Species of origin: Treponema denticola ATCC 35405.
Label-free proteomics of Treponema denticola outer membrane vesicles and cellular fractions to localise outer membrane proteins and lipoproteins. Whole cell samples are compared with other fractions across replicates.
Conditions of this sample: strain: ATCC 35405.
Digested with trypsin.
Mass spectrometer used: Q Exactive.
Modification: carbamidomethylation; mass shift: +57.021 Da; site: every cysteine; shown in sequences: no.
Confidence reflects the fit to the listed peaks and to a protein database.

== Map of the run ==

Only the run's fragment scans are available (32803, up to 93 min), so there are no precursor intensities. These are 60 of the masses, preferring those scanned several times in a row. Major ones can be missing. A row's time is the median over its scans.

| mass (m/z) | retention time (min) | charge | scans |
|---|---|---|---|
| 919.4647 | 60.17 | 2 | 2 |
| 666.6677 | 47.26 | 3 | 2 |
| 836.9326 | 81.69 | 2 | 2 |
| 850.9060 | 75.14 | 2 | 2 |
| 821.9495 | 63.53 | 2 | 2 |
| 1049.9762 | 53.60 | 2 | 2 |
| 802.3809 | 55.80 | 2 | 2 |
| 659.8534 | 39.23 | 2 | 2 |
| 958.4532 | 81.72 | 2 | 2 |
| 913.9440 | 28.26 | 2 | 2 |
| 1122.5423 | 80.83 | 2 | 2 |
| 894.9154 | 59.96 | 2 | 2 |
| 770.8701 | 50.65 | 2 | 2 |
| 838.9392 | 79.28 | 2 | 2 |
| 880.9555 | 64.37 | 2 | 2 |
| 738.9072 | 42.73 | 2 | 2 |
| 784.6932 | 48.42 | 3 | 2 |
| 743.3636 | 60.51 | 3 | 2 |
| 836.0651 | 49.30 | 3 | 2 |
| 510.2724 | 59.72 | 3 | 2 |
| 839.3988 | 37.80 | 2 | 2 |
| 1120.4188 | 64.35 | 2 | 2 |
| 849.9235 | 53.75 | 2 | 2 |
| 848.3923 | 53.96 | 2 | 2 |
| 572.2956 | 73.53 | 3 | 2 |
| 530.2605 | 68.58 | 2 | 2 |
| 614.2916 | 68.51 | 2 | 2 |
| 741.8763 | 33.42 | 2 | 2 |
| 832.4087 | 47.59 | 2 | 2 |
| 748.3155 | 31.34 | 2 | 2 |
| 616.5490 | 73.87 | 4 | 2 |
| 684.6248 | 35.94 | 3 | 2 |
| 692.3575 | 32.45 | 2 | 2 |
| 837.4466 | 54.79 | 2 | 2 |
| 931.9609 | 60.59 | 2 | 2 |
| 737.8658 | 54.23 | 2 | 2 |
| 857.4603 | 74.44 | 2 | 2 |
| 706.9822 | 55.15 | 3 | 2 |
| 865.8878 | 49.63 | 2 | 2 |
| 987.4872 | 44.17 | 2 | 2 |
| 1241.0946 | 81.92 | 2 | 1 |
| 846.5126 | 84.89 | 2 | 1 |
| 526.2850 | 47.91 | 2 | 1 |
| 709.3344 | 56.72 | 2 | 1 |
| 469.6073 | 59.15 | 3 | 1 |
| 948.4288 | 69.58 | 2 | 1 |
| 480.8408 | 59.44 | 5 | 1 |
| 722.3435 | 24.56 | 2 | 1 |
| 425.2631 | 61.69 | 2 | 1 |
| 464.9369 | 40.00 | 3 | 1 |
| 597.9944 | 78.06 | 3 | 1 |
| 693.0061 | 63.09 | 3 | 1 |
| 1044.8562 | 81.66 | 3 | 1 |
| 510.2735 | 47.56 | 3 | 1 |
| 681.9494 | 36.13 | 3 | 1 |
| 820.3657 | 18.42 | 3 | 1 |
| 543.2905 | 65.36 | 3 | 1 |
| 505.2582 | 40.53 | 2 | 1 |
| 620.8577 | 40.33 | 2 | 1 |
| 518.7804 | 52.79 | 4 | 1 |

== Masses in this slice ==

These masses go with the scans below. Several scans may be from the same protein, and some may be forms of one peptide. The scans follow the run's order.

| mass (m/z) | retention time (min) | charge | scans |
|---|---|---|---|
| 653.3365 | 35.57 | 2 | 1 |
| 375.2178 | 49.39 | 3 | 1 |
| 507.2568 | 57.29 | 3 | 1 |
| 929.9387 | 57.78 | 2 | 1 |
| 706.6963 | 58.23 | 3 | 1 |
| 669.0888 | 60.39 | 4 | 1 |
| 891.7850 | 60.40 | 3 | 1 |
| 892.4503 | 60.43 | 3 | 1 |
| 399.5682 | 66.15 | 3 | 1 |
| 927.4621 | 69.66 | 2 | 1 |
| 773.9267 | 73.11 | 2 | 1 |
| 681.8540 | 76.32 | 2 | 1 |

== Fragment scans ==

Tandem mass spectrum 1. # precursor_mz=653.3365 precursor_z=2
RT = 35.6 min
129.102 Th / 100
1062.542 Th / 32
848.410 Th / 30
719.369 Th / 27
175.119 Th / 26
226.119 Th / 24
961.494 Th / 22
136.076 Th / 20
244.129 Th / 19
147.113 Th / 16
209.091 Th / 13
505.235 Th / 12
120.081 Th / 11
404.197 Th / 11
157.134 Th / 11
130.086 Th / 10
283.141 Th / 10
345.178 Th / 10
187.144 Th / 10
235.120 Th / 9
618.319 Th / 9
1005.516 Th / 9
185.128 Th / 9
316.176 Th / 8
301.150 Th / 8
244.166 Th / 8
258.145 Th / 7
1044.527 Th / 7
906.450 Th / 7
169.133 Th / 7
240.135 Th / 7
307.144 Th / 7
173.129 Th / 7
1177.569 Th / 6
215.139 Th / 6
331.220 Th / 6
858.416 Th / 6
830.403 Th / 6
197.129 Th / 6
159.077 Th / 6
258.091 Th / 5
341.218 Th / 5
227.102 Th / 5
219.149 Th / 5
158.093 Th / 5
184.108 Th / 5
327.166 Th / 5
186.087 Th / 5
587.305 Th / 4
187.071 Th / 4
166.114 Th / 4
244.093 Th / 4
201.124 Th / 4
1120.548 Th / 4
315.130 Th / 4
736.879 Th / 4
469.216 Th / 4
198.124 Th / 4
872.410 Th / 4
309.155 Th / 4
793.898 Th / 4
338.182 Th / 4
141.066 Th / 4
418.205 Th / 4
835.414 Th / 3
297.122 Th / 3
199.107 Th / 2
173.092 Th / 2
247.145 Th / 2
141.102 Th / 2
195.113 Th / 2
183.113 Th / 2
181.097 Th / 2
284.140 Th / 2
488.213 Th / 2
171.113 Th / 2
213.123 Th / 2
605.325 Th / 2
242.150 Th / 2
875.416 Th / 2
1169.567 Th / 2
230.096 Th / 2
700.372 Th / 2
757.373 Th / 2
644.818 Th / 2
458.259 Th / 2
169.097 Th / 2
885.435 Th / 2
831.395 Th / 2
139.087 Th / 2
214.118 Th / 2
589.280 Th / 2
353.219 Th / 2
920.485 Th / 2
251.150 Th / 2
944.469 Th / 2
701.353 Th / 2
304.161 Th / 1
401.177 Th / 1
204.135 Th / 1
Proposed peptide: DKTLETLSGGER
Match confidence: 99%
Marked peaks: 1062.542 y10 | 848.410 y8 | 719.369 y7 | 175.119 y1 | 226.119 b2-18 | 961.494 y9 | 244.129 b2 | 505.235 y5 | 345.178 b3 | 618.319 y6 | 301.150 y6-17(2+) | 258.145 int LSG | 1044.527 y10-18 | 240.135 int LSG-18 | 830.403 y8-18 | 227.102 b2-17 | 158.093 y1-17 | 327.166 b3-18 | 587.305 b5 | 244.093 int GGE | 418.205 y4 | 488.213 y5-17 | 644.818 parent-17(2+) | 458.259 b4 | 944.469 y9-17 | 701.353 y7-18 | 304.161 y2 | 401.177 y4-17

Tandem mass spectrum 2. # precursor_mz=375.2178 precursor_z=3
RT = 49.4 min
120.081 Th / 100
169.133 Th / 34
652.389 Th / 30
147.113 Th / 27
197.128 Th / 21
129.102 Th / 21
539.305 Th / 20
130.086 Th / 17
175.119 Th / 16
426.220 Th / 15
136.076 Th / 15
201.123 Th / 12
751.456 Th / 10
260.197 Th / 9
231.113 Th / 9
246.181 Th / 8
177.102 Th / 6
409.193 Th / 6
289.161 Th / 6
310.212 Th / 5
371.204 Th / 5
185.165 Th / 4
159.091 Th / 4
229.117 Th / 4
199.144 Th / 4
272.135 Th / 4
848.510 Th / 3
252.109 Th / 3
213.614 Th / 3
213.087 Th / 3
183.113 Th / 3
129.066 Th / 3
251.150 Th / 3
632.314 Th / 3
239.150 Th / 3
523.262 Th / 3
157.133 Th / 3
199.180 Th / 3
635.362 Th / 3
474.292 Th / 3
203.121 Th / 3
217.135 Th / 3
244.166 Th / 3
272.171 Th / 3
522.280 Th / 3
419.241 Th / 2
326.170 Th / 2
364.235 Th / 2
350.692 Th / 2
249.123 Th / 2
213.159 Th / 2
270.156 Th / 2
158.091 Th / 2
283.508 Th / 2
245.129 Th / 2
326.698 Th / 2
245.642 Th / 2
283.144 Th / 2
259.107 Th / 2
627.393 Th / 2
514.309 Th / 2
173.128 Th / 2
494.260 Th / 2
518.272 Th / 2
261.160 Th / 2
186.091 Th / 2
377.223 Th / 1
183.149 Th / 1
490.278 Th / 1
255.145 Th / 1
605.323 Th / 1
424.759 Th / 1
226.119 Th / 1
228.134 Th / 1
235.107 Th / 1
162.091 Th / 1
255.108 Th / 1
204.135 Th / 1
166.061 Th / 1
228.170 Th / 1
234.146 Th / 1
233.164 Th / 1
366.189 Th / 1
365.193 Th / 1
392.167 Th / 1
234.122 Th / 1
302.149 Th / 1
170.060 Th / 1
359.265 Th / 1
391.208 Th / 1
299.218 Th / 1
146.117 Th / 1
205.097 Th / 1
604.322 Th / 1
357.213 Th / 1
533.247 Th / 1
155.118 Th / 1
Proposed peptide: AGFPVIIHNR
Match confidence: 99%
Marked peaks: 120.081 Imm-F | 169.133 int PV-28 | 652.389 y5 | 197.128 int PV | 539.305 y4 | 175.119 y1 | 426.220 y3 | 751.456 y6 | 177.102 int GF-28 | 409.193 y3-17 | 289.161 y2 | 310.212 int PVI | 185.165 int VI-28 | 272.135 y2-17 | 848.510 y7 | 252.109 int HN | 213.614 y3(2+) | 129.066 b2 | 251.150 int IH | 635.362 y5-17 | 217.135 int FP-28 | 522.280 y4-17 | 364.235 int IIH | 213.159 int VI | 270.156 y4(2+) | 158.091 y1-17 | 283.508 y7(3+) | 245.129 int FP | 326.698 y5(2+) | 424.759 y7(2+) | 365.193 int IHN | 302.149 int GFP | 205.097 int GF

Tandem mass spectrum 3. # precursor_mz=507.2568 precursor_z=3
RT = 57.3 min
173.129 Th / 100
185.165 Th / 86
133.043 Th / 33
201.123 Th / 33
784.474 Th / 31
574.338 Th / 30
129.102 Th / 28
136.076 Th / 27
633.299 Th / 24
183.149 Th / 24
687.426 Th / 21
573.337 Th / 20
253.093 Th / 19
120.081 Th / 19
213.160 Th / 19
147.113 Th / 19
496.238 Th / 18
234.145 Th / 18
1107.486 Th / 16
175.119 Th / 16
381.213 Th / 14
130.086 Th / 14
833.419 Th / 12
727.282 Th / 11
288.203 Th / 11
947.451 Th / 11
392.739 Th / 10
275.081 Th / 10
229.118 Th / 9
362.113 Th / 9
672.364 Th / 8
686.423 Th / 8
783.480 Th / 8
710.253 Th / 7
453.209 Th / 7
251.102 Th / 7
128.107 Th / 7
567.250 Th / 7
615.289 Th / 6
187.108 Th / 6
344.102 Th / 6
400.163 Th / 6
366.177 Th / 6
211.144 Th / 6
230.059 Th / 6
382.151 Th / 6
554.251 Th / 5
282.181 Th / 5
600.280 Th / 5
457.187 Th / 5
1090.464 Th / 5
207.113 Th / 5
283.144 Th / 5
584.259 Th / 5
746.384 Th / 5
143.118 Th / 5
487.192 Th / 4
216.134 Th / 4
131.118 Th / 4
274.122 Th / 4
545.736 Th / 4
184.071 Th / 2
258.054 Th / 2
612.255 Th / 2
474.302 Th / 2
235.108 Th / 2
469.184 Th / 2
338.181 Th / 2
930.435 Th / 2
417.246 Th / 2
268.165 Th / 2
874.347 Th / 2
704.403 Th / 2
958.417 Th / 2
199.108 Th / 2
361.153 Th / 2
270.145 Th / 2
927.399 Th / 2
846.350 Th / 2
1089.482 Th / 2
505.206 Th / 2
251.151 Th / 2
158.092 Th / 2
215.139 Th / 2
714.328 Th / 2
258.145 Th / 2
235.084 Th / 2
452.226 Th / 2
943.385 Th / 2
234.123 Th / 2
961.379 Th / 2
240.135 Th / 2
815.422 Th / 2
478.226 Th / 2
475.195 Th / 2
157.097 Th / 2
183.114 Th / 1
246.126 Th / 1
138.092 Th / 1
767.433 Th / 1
Proposed peptide: IVSICNSLHDFSK
Match confidence: 99%
Marked peaks: 185.165 a2 | 133.043 Imm-C(cam) | 129.102 y1-18 | 633.299 y5 | 120.081 Imm-F | 213.160 b2 | 147.113 y1 | 496.238 y4 | 234.145 y2 | 1107.486 y9 | 381.213 y3 | 130.086 y1-17 | 833.419 y7 | 947.451 y8 | 362.113 int CNS | 453.209 int SLHD | 615.289 y5-18 | 344.102 int CNS-18 | 400.163 int HDF | 366.177 int LHD | 554.251 y9(2+) | 282.181 b3-18 | 1090.464 y9-17 | 746.384 y6 | 487.192 int HDFS | 216.134 y2-18 | 545.736 y9-17(2+) | 338.181 int SLH | 930.435 y8-17 | 361.153 int SIC | 1089.482 y9-18 | 452.226 int NSLH | 478.226 y4-18 | 475.195 int SICN

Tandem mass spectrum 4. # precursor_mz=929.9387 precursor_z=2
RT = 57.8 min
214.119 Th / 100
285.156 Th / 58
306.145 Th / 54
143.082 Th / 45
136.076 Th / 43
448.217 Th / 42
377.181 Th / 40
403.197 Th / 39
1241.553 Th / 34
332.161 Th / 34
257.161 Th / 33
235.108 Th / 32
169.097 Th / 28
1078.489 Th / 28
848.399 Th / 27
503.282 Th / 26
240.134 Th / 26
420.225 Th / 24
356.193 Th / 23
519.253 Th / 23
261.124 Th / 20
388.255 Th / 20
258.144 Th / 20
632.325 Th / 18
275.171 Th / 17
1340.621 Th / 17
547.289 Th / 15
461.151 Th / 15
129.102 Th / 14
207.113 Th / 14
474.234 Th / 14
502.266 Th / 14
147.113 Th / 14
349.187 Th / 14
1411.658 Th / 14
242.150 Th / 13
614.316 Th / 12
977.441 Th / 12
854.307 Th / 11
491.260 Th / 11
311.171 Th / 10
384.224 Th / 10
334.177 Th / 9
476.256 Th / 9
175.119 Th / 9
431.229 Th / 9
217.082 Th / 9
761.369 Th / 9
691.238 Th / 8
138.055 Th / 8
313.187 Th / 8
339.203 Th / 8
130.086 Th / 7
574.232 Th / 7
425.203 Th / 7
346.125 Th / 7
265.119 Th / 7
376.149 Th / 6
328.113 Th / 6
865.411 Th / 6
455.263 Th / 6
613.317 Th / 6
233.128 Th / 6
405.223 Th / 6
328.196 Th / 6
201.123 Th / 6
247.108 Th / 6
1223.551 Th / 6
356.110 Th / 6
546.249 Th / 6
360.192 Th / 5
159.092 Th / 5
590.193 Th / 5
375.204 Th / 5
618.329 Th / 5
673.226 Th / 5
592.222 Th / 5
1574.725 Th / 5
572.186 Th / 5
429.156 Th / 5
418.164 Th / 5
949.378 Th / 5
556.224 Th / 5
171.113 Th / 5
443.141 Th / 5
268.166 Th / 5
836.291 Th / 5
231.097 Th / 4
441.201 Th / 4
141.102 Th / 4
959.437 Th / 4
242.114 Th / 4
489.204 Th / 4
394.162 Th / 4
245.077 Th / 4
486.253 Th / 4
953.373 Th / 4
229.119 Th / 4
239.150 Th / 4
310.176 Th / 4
Proposed peptide: AAAAYAVYTESEEDLQK
Match confidence: 99%
Marked peaks: 214.119 b3 | 285.156 b4 | 306.145 int AAY | 143.082 b2 | 136.076 Imm-Y | 448.217 b5 | 377.181 int AAAY | 1241.553 y10 | 257.161 y2-18 | 235.108 int AY | 1078.489 y9 | 848.399 y7 | 503.282 y4 | 420.225 a5 | 519.253 b6 | 388.255 y3 | 258.144 y2-17 | 632.325 y5 | 275.171 y2 | 1340.621 y11 | 461.151 int SEED | 129.102 y1-18 | 207.113 int AY-28 | 147.113 y1 | 1411.658 y12 | 242.150 int LQ | 614.316 y5-18 | 977.441 y8 | 491.260 a6 | 334.177 int YAV | 217.082 int ES | 761.369 y6 | 130.086 y1-17 | 346.125 int ESE | 265.119 int YT | 376.149 int YTE-18 | 328.113 int ESE-18 | 201.123 int DL-28 | 247.108 int YT-18 | 1223.551 y10-18 | 618.329 b7 | 1574.725 y13 | 171.113 int AV | 231.097 int TE | 959.437 y8-18 | 394.162 int YTE | 245.077 int ED | 486.253 y4-17 | 229.119 int DL

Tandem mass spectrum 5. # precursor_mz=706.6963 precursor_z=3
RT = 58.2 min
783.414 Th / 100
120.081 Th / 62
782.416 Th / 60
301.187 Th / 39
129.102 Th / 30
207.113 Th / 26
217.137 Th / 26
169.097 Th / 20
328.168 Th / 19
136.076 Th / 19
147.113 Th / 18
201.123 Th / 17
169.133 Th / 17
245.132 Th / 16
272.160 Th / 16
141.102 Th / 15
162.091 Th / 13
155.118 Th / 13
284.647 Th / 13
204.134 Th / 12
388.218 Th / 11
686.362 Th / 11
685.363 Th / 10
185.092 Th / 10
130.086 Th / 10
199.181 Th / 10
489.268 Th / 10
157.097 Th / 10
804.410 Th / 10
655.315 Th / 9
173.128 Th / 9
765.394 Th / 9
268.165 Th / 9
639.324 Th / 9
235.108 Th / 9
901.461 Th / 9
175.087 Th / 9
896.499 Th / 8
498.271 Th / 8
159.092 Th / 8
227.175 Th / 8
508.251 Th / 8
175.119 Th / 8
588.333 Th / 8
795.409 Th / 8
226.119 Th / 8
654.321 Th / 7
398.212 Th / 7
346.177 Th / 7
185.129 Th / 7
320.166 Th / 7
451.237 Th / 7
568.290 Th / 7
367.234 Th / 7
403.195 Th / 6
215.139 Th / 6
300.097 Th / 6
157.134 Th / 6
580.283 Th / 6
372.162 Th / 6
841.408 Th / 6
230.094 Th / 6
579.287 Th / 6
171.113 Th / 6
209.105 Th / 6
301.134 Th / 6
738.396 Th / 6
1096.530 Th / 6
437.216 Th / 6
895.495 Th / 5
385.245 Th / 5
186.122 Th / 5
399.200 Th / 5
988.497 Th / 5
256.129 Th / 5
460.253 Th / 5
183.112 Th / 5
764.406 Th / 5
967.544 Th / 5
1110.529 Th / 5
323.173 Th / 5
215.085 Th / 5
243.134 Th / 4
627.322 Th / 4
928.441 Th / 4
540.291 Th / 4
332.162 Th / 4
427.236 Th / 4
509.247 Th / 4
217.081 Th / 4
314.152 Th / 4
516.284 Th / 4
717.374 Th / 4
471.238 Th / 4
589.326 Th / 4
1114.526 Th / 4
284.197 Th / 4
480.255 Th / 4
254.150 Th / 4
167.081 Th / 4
Proposed peptide: FSPAVYHAVGVSPSEVTSPGK at M+2
Match confidence: 99%
Marked peaks: 120.081 Imm-F | 301.187 y3 | 129.102 y1-18 | 207.113 a2 | 136.076 Imm-Y | 147.113 y1 | 204.134 y2 | 388.218 y4 | 130.086 y1-17 | 489.268 y5 | 804.410 y8 | 268.165 int PAV | 639.324 int PAVYHA | 235.108 b2 | 901.461 y9 | 588.333 y6 | 451.237 y9(2+) | 568.290 int PAVYH | 403.195 b4 | 437.216 b8(2+) | 186.122 y2-18 | 988.497 y10 | 256.129 int SPA | 332.162 b3 | 314.152 b3-18 | 717.374 y7 | 471.238 int AVYH

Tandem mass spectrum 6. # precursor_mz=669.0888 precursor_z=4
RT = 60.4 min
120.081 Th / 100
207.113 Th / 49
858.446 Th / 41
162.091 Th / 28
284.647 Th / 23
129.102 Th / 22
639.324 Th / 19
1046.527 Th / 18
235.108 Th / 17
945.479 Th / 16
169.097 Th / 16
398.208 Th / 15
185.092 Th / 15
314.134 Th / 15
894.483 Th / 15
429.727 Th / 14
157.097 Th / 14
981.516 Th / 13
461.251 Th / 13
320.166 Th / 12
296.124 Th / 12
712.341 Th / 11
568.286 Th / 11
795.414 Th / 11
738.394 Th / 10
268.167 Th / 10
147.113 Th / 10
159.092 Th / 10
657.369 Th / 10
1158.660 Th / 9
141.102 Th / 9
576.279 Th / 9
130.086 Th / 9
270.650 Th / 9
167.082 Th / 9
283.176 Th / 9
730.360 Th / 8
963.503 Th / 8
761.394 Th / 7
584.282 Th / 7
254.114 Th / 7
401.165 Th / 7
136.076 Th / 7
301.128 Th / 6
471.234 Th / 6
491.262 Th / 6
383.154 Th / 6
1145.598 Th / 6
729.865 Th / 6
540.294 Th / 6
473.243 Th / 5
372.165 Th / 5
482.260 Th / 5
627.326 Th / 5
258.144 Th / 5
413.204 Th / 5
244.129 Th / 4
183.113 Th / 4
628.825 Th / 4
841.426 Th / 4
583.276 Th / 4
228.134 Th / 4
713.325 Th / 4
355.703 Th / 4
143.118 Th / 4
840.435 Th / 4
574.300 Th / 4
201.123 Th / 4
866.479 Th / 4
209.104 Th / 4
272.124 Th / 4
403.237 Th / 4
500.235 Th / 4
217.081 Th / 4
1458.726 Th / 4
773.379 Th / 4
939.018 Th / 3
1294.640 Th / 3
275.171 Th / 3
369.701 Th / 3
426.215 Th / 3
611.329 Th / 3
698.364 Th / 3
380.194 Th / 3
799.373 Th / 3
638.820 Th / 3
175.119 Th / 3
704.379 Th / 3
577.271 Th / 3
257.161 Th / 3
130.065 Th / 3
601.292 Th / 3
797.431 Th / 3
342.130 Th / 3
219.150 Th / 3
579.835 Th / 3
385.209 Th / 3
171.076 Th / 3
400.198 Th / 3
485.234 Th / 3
Proposed peptide: FSPAVYHAVGVSPSEVTSPGKDWQK
Match confidence: 99%
Marked peaks: 120.081 Imm-F | 207.113 a2 | 858.446 y7 | 129.102 y1-18 | 639.324 int PAVYHA | 1046.527 y9 | 235.108 b2 | 945.479 y8 | 169.097 int PA | 185.092 int SP | 314.134 int PSE | 429.727 y7(2+) | 157.097 int VG | 461.251 y3 | 296.124 int PSE-18 | 712.341 int PGKDWQ | 568.286 int PAVYH | 268.167 int PAV | 147.113 y1 | 159.092 Imm-W | 141.102 int PA-28 | 576.279 y4 | 130.086 y1-17 | 167.082 int SP-18 | 283.176 int PGK | 730.360 y13(2+)+i | 761.394 y6 | 584.282 int PGKDW | 254.114 int SPS-18 | 401.165 int SPSE | 136.076 Imm-Y | 301.128 int YH | 471.234 int AVYH | 1145.598 y10 | 729.865 y13(2+) | 473.243 y8(2+) | 372.165 int YHA | 258.144 y2-17 | 413.204 int PSEV | 244.129 int KD | 183.113 int VT-18 | 841.426 y7-17 | 228.134 int AVG | 840.435 y7-18 | 201.123 int VT | 209.104 int HA | 272.124 int SPS | 217.081 int SE | 1458.726 y13 | 773.379 y14(2+) | 275.171 y2 | 704.379 y5 | 257.161 y2-18 | 385.209 int VTSP | 400.198 int VYH

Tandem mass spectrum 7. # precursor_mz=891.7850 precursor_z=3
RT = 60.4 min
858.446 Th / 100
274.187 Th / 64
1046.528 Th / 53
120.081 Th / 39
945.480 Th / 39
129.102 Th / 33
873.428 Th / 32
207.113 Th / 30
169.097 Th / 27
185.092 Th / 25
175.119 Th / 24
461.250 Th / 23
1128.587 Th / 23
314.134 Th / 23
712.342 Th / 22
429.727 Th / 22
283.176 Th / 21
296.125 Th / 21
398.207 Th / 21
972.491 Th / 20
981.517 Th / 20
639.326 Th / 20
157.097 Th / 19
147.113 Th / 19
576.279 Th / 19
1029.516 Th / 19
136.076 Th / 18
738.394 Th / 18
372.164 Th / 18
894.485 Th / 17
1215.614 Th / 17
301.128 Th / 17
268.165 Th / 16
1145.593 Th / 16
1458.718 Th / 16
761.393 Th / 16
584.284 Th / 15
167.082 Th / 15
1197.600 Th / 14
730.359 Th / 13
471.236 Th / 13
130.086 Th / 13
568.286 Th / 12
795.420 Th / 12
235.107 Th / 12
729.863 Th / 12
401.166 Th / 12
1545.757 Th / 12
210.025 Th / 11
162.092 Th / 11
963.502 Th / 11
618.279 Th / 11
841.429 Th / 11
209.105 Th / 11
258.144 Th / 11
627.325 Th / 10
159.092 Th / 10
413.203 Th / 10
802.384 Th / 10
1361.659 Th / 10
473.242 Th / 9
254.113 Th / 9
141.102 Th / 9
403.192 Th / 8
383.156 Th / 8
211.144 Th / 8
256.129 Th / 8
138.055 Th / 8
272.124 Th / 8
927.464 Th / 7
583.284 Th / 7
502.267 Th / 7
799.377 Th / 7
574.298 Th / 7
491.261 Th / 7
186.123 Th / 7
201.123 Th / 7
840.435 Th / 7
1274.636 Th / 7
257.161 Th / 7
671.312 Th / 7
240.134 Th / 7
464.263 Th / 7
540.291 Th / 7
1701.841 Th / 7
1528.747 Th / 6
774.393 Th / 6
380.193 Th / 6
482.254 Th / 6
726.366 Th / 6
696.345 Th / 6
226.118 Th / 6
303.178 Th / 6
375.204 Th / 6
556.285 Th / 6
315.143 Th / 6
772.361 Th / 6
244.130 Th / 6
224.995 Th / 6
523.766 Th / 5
Same neutral mass as scan 6, at another charge and at about the same time. The peaks in common include that scan's y7, y7(2+), y8, y8(2+), y9, y10, y13 and y13(2+).
Proposed peptide: FSPAVYHAVGVSPSEVTSPGKDWQK
Match confidence: 99%
Marked peaks: 858.446 y7 | 1046.528 y9 | 120.081 Imm-F | 945.480 y8 | 129.102 y1-18 | 873.428 b8 | 207.113 a2 | 169.097 int PA | 185.092 int SP | 461.250 y3 | 1128.587 b11 | 314.134 int PSE | 712.342 int PGKDWQ | 429.727 y7(2+) | 283.176 int PGK | 296.125 int PSE-18 | 972.491 b9 | 639.326 int PAVYHA | 157.097 int VG | 147.113 y1 | 576.279 y4 | 1029.516 b10 | 136.076 Imm-Y | 372.164 int YHA | 1215.614 b12 | 301.128 int YH | 268.165 int PAV | 1145.593 y10 | 1458.718 y13 | 761.393 y6 | 584.284 int PGKDW | 167.082 int SP-18 | 1197.600 b12-18 | 730.359 y13(2+)+i | 471.236 int AVYH | 130.086 y1-17 | 568.286 int PAVYH | 235.107 b2 | 729.863 y13(2+) | 401.166 int SPSE | 1545.757 y14 | 209.105 int HA | 258.144 y2-17 | 159.092 Imm-W | 413.203 int PSEV | 802.384 b7 | 1361.659 y12 | 473.242 y8(2+) | 254.113 int SPS-18 | 141.102 int PA-28 | 256.129 int SPA | 272.124 int SPS | 927.464 y8-18 | 502.267 b5 | 186.123 int GK | 201.123 int VT | 840.435 y7-18 | 1274.636 y11 | 257.161 y2-18 | 1701.841 y16 | 1528.747 b15 | 774.393 a7 | 315.143 int WQ | 244.130 int KD | 523.766 y9(2+)

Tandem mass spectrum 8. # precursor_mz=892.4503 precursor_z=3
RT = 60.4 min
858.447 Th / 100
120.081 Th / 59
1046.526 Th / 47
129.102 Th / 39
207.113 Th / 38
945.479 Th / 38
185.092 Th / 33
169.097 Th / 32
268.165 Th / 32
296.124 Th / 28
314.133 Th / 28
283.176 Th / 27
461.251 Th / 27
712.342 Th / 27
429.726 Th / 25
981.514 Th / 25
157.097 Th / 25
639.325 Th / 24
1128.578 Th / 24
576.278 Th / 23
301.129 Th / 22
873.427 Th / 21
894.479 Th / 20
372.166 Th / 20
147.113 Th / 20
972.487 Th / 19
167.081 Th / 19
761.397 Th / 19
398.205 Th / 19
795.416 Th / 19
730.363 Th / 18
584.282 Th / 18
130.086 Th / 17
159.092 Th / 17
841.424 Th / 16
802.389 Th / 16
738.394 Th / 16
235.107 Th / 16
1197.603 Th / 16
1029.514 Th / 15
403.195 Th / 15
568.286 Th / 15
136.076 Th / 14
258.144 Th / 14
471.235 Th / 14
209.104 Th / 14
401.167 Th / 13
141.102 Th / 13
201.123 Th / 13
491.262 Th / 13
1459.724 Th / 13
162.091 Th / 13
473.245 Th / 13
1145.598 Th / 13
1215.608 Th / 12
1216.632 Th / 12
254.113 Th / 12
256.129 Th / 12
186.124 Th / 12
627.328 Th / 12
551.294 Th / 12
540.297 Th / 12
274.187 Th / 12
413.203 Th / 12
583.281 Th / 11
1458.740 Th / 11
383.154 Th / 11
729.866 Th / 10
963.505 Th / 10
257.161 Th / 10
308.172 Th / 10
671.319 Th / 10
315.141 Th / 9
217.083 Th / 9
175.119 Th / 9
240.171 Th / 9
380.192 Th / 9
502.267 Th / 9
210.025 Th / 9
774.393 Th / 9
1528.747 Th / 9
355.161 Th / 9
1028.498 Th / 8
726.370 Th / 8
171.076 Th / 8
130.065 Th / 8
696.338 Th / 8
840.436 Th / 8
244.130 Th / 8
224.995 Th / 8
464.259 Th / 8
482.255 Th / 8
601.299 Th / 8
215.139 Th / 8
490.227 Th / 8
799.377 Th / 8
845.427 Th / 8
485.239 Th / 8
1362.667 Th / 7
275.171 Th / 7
Proposed peptide: FSPAVYHAVGVSPSEVTSPGKDWQK at M+2
Match confidence: 99%
Marked peaks: 858.447 y7 | 120.081 Imm-F | 1046.526 y9 | 129.102 y1-18 | 207.113 a2 | 945.479 y8 | 185.092 int SP | 169.097 int PA | 268.165 int PAV | 296.124 int PSE-18 | 314.133 int PSE | 283.176 int PGK | 461.251 y3 | 712.342 int PGKDWQ | 429.726 y7(2+) | 157.097 int VG | 639.325 int PAVYHA | 1128.578 b11 | 576.278 y4 | 301.129 int YH | 873.427 b8 | 372.166 int YHA | 147.113 y1 | 972.487 b9 | 167.081 int SP-18 | 761.397 y6 | 398.205 int PGKD | 730.363 y13(2+)+i | 584.282 int PGKDW | 130.086 y1-17 | 159.092 Imm-W | 841.424 y7-17 | 802.389 b7 | 235.107 b2 | 1197.603 b12-18 | 1029.514 b10 | 403.195 b4 | 568.286 int PAVYH | 136.076 Imm-Y | 258.144 y2-17 | 471.235 int AVYH | 209.104 int HA | 401.167 int SPSE | 141.102 int PA-28 | 201.123 int VT | 473.245 y8(2+) | 1145.598 y10 | 1215.608 b12 | 256.129 int SPA | 186.124 int GK | 413.203 int PSEV | 1458.740 y13 | 729.866 y13(2+) | 257.161 y2-18 | 308.172 int HAV | 217.083 int SE | 502.267 b5 | 774.393 a7 | 1528.747 b15 | 840.436 y7-18 | 244.130 int KD | 845.427 a8 | 275.171 y2

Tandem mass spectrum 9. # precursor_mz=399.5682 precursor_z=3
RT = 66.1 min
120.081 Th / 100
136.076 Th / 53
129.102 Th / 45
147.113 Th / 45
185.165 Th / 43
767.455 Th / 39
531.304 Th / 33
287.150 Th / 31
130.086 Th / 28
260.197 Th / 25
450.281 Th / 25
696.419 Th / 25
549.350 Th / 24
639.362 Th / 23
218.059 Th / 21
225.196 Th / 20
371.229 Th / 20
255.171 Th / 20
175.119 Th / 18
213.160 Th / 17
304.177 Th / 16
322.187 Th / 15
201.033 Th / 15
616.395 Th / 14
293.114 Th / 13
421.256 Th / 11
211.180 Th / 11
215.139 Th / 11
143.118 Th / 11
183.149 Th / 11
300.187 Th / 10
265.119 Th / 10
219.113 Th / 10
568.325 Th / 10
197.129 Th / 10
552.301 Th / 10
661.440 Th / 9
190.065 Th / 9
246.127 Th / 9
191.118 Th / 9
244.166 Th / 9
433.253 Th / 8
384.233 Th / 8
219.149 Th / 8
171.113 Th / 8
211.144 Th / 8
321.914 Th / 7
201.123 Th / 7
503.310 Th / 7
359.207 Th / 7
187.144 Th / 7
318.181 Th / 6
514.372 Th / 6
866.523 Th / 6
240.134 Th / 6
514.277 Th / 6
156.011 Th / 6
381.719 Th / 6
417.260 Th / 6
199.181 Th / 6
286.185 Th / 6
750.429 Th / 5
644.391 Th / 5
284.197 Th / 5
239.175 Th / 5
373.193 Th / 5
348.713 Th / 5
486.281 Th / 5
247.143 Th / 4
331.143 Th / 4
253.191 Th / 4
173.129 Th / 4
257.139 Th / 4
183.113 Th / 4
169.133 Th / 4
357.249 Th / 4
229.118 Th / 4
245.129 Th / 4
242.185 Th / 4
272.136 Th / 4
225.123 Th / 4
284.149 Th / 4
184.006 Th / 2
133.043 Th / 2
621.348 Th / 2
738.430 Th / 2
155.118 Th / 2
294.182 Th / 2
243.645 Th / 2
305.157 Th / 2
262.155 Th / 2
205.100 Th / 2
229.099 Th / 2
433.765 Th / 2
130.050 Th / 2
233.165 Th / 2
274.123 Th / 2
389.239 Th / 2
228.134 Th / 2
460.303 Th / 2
Proposed peptide: no peptide assigned

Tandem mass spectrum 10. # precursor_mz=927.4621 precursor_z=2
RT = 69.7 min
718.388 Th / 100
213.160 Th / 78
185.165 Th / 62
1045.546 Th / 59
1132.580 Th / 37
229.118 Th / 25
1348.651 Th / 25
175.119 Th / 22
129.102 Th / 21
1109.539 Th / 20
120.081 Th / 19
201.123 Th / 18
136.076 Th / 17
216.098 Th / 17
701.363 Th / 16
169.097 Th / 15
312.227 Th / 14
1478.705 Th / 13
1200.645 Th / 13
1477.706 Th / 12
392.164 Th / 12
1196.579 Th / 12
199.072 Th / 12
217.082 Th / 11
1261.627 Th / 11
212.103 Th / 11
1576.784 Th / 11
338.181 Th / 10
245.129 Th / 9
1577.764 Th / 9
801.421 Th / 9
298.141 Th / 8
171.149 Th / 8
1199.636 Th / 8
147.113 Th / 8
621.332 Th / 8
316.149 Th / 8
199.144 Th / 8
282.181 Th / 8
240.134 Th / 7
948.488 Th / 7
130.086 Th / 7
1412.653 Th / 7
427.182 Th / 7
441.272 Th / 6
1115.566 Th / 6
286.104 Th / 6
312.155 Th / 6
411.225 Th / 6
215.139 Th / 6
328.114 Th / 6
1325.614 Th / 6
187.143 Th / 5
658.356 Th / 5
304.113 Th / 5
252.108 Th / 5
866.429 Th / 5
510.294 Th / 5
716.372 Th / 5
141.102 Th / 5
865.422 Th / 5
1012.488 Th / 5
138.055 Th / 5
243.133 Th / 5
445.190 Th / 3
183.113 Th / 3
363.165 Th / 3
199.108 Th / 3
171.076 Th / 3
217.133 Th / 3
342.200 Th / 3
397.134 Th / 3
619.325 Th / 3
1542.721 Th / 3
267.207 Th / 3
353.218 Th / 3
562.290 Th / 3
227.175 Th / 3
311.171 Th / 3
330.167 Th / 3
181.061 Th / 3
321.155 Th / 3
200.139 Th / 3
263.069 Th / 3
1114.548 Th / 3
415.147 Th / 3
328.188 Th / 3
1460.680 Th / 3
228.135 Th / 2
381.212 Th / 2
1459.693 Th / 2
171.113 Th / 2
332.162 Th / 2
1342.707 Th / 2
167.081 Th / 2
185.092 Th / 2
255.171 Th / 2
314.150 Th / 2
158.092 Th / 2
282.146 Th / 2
Proposed peptide: IVVESESPFM(ox)PPSVYR at M+1
Match confidence: 99%
Marked peaks: 718.388 y6 | 213.160 b2 | 185.165 a2 | 1045.546 y9-64 | 1132.580 y10-64 | 229.118 int VE | 1348.651 y12-64 | 175.119 y1 | 1109.539 y9 | 120.081 Imm-F | 201.123 int VE-28 | 136.076 Imm-Y | 701.363 y6-17 | 312.227 b3 | 392.164 int PFM(ox) | 1196.579 y10 | 199.072 int ES-18 | 217.082 int ES | 1261.627 y11-64 | 338.181 y2 | 245.129 int PF | 801.421 y7-64 | 298.141 int VES-18 | 171.149 int VV-28 | 621.332 y5 | 316.149 int VES | 199.144 int VV | 948.488 y8-64 | 1412.653 y12 | 441.272 b4 | 286.104 int SES-18 | 1325.614 y11 | 304.113 int SES | 866.429 y7+i | 510.294 b5-18 | 865.422 y7 | 1012.488 y8 | 445.190 int VESE | 217.133 int PF-28 | 321.155 y2-17 | 328.188 int VVE | 381.212 int PPSV | 332.162 int SPF | 167.081 int SP-18 | 185.092 int SP | 314.150 int SPF-18 | 158.092 y1-17 | 282.146 int PPS

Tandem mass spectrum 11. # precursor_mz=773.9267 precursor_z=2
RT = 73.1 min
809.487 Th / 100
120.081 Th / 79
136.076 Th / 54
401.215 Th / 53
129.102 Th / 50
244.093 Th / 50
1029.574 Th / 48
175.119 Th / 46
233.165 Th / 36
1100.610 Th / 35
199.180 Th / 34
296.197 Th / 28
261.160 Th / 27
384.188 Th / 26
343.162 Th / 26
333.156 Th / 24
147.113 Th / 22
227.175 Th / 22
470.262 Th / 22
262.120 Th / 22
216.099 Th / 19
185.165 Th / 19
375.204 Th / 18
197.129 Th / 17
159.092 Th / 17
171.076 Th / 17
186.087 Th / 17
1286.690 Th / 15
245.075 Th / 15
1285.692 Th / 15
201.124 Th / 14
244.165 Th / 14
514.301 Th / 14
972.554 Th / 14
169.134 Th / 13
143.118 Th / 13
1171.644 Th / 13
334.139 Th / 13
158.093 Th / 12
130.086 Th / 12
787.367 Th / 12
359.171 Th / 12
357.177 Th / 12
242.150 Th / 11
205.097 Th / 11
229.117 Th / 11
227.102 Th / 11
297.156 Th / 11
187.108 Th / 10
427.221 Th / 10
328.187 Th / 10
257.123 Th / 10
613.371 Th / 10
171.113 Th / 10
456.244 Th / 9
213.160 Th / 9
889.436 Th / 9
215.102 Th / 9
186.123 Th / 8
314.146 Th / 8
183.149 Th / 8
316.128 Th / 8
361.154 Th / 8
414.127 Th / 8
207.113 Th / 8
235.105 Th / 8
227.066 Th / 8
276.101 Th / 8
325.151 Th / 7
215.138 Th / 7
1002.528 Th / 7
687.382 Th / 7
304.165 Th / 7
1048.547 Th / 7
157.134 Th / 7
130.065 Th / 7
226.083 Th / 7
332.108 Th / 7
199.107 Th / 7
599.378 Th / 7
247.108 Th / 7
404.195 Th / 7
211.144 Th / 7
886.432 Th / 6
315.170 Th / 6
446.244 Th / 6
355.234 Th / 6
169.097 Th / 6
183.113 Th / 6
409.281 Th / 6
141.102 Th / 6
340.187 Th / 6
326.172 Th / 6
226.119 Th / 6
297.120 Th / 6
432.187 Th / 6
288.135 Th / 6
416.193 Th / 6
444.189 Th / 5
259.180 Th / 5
Proposed peptide: IFNAAGYPVVIPER at M+1
Match confidence: 99%
Marked peaks: 809.487 y7 | 120.081 Imm-F | 136.076 Imm-Y | 401.215 y3 | 1029.574 y9 | 175.119 y1 | 233.165 a2 | 1100.610 y10 | 296.197 int PVV | 261.160 b2 | 384.188 y3-17 | 333.156 int FNA | 375.204 b3 | 1286.690 y12+i | 1285.692 y12 | 514.301 y4 | 972.554 y8 | 1171.644 y11 | 158.093 y1-17 | 257.123 int NAA | 613.371 y5 | 314.146 int NAAG | 304.165 y2 | 404.195 int FNAA | 446.244 b4 | 409.281 int PVVI | 340.187 int IPE

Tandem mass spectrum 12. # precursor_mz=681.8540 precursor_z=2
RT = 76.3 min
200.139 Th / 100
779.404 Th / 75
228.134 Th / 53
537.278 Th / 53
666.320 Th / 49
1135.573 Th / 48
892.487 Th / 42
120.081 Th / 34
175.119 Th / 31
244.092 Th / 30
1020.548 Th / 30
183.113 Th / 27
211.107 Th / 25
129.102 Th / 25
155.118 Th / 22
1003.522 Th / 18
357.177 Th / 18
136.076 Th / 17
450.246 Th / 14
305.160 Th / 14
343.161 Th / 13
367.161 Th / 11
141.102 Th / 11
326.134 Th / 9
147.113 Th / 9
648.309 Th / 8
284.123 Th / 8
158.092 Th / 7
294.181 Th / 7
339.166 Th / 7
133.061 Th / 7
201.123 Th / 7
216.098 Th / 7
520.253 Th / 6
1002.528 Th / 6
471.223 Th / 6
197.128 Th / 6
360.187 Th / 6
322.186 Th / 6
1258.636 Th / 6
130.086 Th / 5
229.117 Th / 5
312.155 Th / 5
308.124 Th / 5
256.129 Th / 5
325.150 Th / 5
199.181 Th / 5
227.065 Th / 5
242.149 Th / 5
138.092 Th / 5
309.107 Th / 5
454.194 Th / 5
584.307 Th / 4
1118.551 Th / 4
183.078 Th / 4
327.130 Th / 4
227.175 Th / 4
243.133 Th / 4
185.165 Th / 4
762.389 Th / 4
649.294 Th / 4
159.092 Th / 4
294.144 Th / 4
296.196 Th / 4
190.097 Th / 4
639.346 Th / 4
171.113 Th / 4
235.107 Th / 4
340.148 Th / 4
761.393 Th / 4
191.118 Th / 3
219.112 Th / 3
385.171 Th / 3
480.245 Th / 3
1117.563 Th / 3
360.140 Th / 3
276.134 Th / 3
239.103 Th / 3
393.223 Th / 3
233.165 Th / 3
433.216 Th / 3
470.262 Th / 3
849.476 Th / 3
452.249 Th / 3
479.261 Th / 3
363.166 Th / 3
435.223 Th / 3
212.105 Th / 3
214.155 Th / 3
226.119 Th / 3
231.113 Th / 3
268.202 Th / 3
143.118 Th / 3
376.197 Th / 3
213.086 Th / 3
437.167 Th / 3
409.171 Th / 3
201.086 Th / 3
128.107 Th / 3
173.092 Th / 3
Proposed peptide: NLDQLLESGAFR
Match confidence: 99%
Marked peaks: 200.139 a2 | 779.404 y7 | 228.134 b2 | 537.278 y5 | 666.320 y6 | 1135.573 y10 | 892.487 y8 | 120.081 Imm-F | 175.119 y1 | 244.092 int DQ | 1020.548 y9 | 211.107 b2-17 | 1003.522 y9-17 | 357.177 int LDQ | 450.246 y4 | 305.160 y2-17 | 343.161 b3 | 326.134 b3-17 | 648.309 y6-18 | 158.092 y1-17 | 201.123 int LD-28 | 216.098 int SGA | 520.253 y5-17 | 1002.528 y9-18 | 471.223 b4 | 322.186 y2 | 229.117 int LD | 325.150 b3-18 | 199.181 int LL-28 | 242.149 int QL | 454.194 b4-17 | 584.307 b5 | 1118.551 y10-17 | 227.175 int LL | 243.133 int LE | 649.294 y6-17 | 761.393 y7-18 | 191.118 int AF-28 | 219.112 int AF | 1117.563 y10-18 | 276.134 int GAF | 393.223 y3 | 433.216 y4-17 | 470.262 int LDQL | 363.166 int SGAF | 214.155 int QL-28 | 376.197 y3-17

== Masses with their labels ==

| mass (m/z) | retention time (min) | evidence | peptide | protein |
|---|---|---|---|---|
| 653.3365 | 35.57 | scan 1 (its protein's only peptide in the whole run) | DKTLETLSGGER | ABC transporter, ATP-binding protein (Q73Q19) (rests on one peptide) |
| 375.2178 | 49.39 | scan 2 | AGFPVIIHNR | Hydrolase, TatD family (Q73J46) |
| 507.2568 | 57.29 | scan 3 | IVSICNSLHDFSK | Hydrolase, TatD family (Q73J46) |
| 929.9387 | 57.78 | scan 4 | AAAAYAVYTESEEDLQK | Uncharacterized protein (Q73NV1) |
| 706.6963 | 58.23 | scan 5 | FSPAVYHAVGVSPSEVTSPGK at M+2 | Hydrolase, TatD family (Q73J46) |
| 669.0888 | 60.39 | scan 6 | FSPAVYHAVGVSPSEVTSPGKDWQK | Hydrolase, TatD family (Q73J46) |
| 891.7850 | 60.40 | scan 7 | FSPAVYHAVGVSPSEVTSPGKDWQK | Hydrolase, TatD family (Q73J46) |
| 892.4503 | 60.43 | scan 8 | FSPAVYHAVGVSPSEVTSPGKDWQK at M+2 | Hydrolase, TatD family (Q73J46) |
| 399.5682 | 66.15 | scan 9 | unknown | - |
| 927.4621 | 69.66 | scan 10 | IVVESESPFM(ox)PPSVYR at M+1 | Hydrolase, TatD family (Q73J46) |
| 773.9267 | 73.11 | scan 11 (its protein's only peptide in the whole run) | IFNAAGYPVVIPER at M+1 | ABC transporter, ATP-binding protein (Q73Q19) (rests on one peptide) |
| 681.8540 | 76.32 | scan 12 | NLDQLLESGAFR | Uncharacterized protein (Q73NV1) |

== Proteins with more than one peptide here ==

- Scans 1 and 11: 2 peptides of ABC transporter, ATP-binding protein (TDE_0625, Q73Q19). These scans cover residues 132-143 and 241-254 of its 256 residues.
- Scans 2, 3, 5, 6, 7, 8 and 10: 5 peptides of Hydrolase, TatD family (TDE_2730, Q73J46). These scans cover residues 35-47, 54-78, 123-132 and 199-214 of its 257 residues.
- Scans 4 and 12: 2 peptides of Uncharacterized protein (TDE_1051, Q73NV1). These scans cover residues 31-59 of its 94 residues.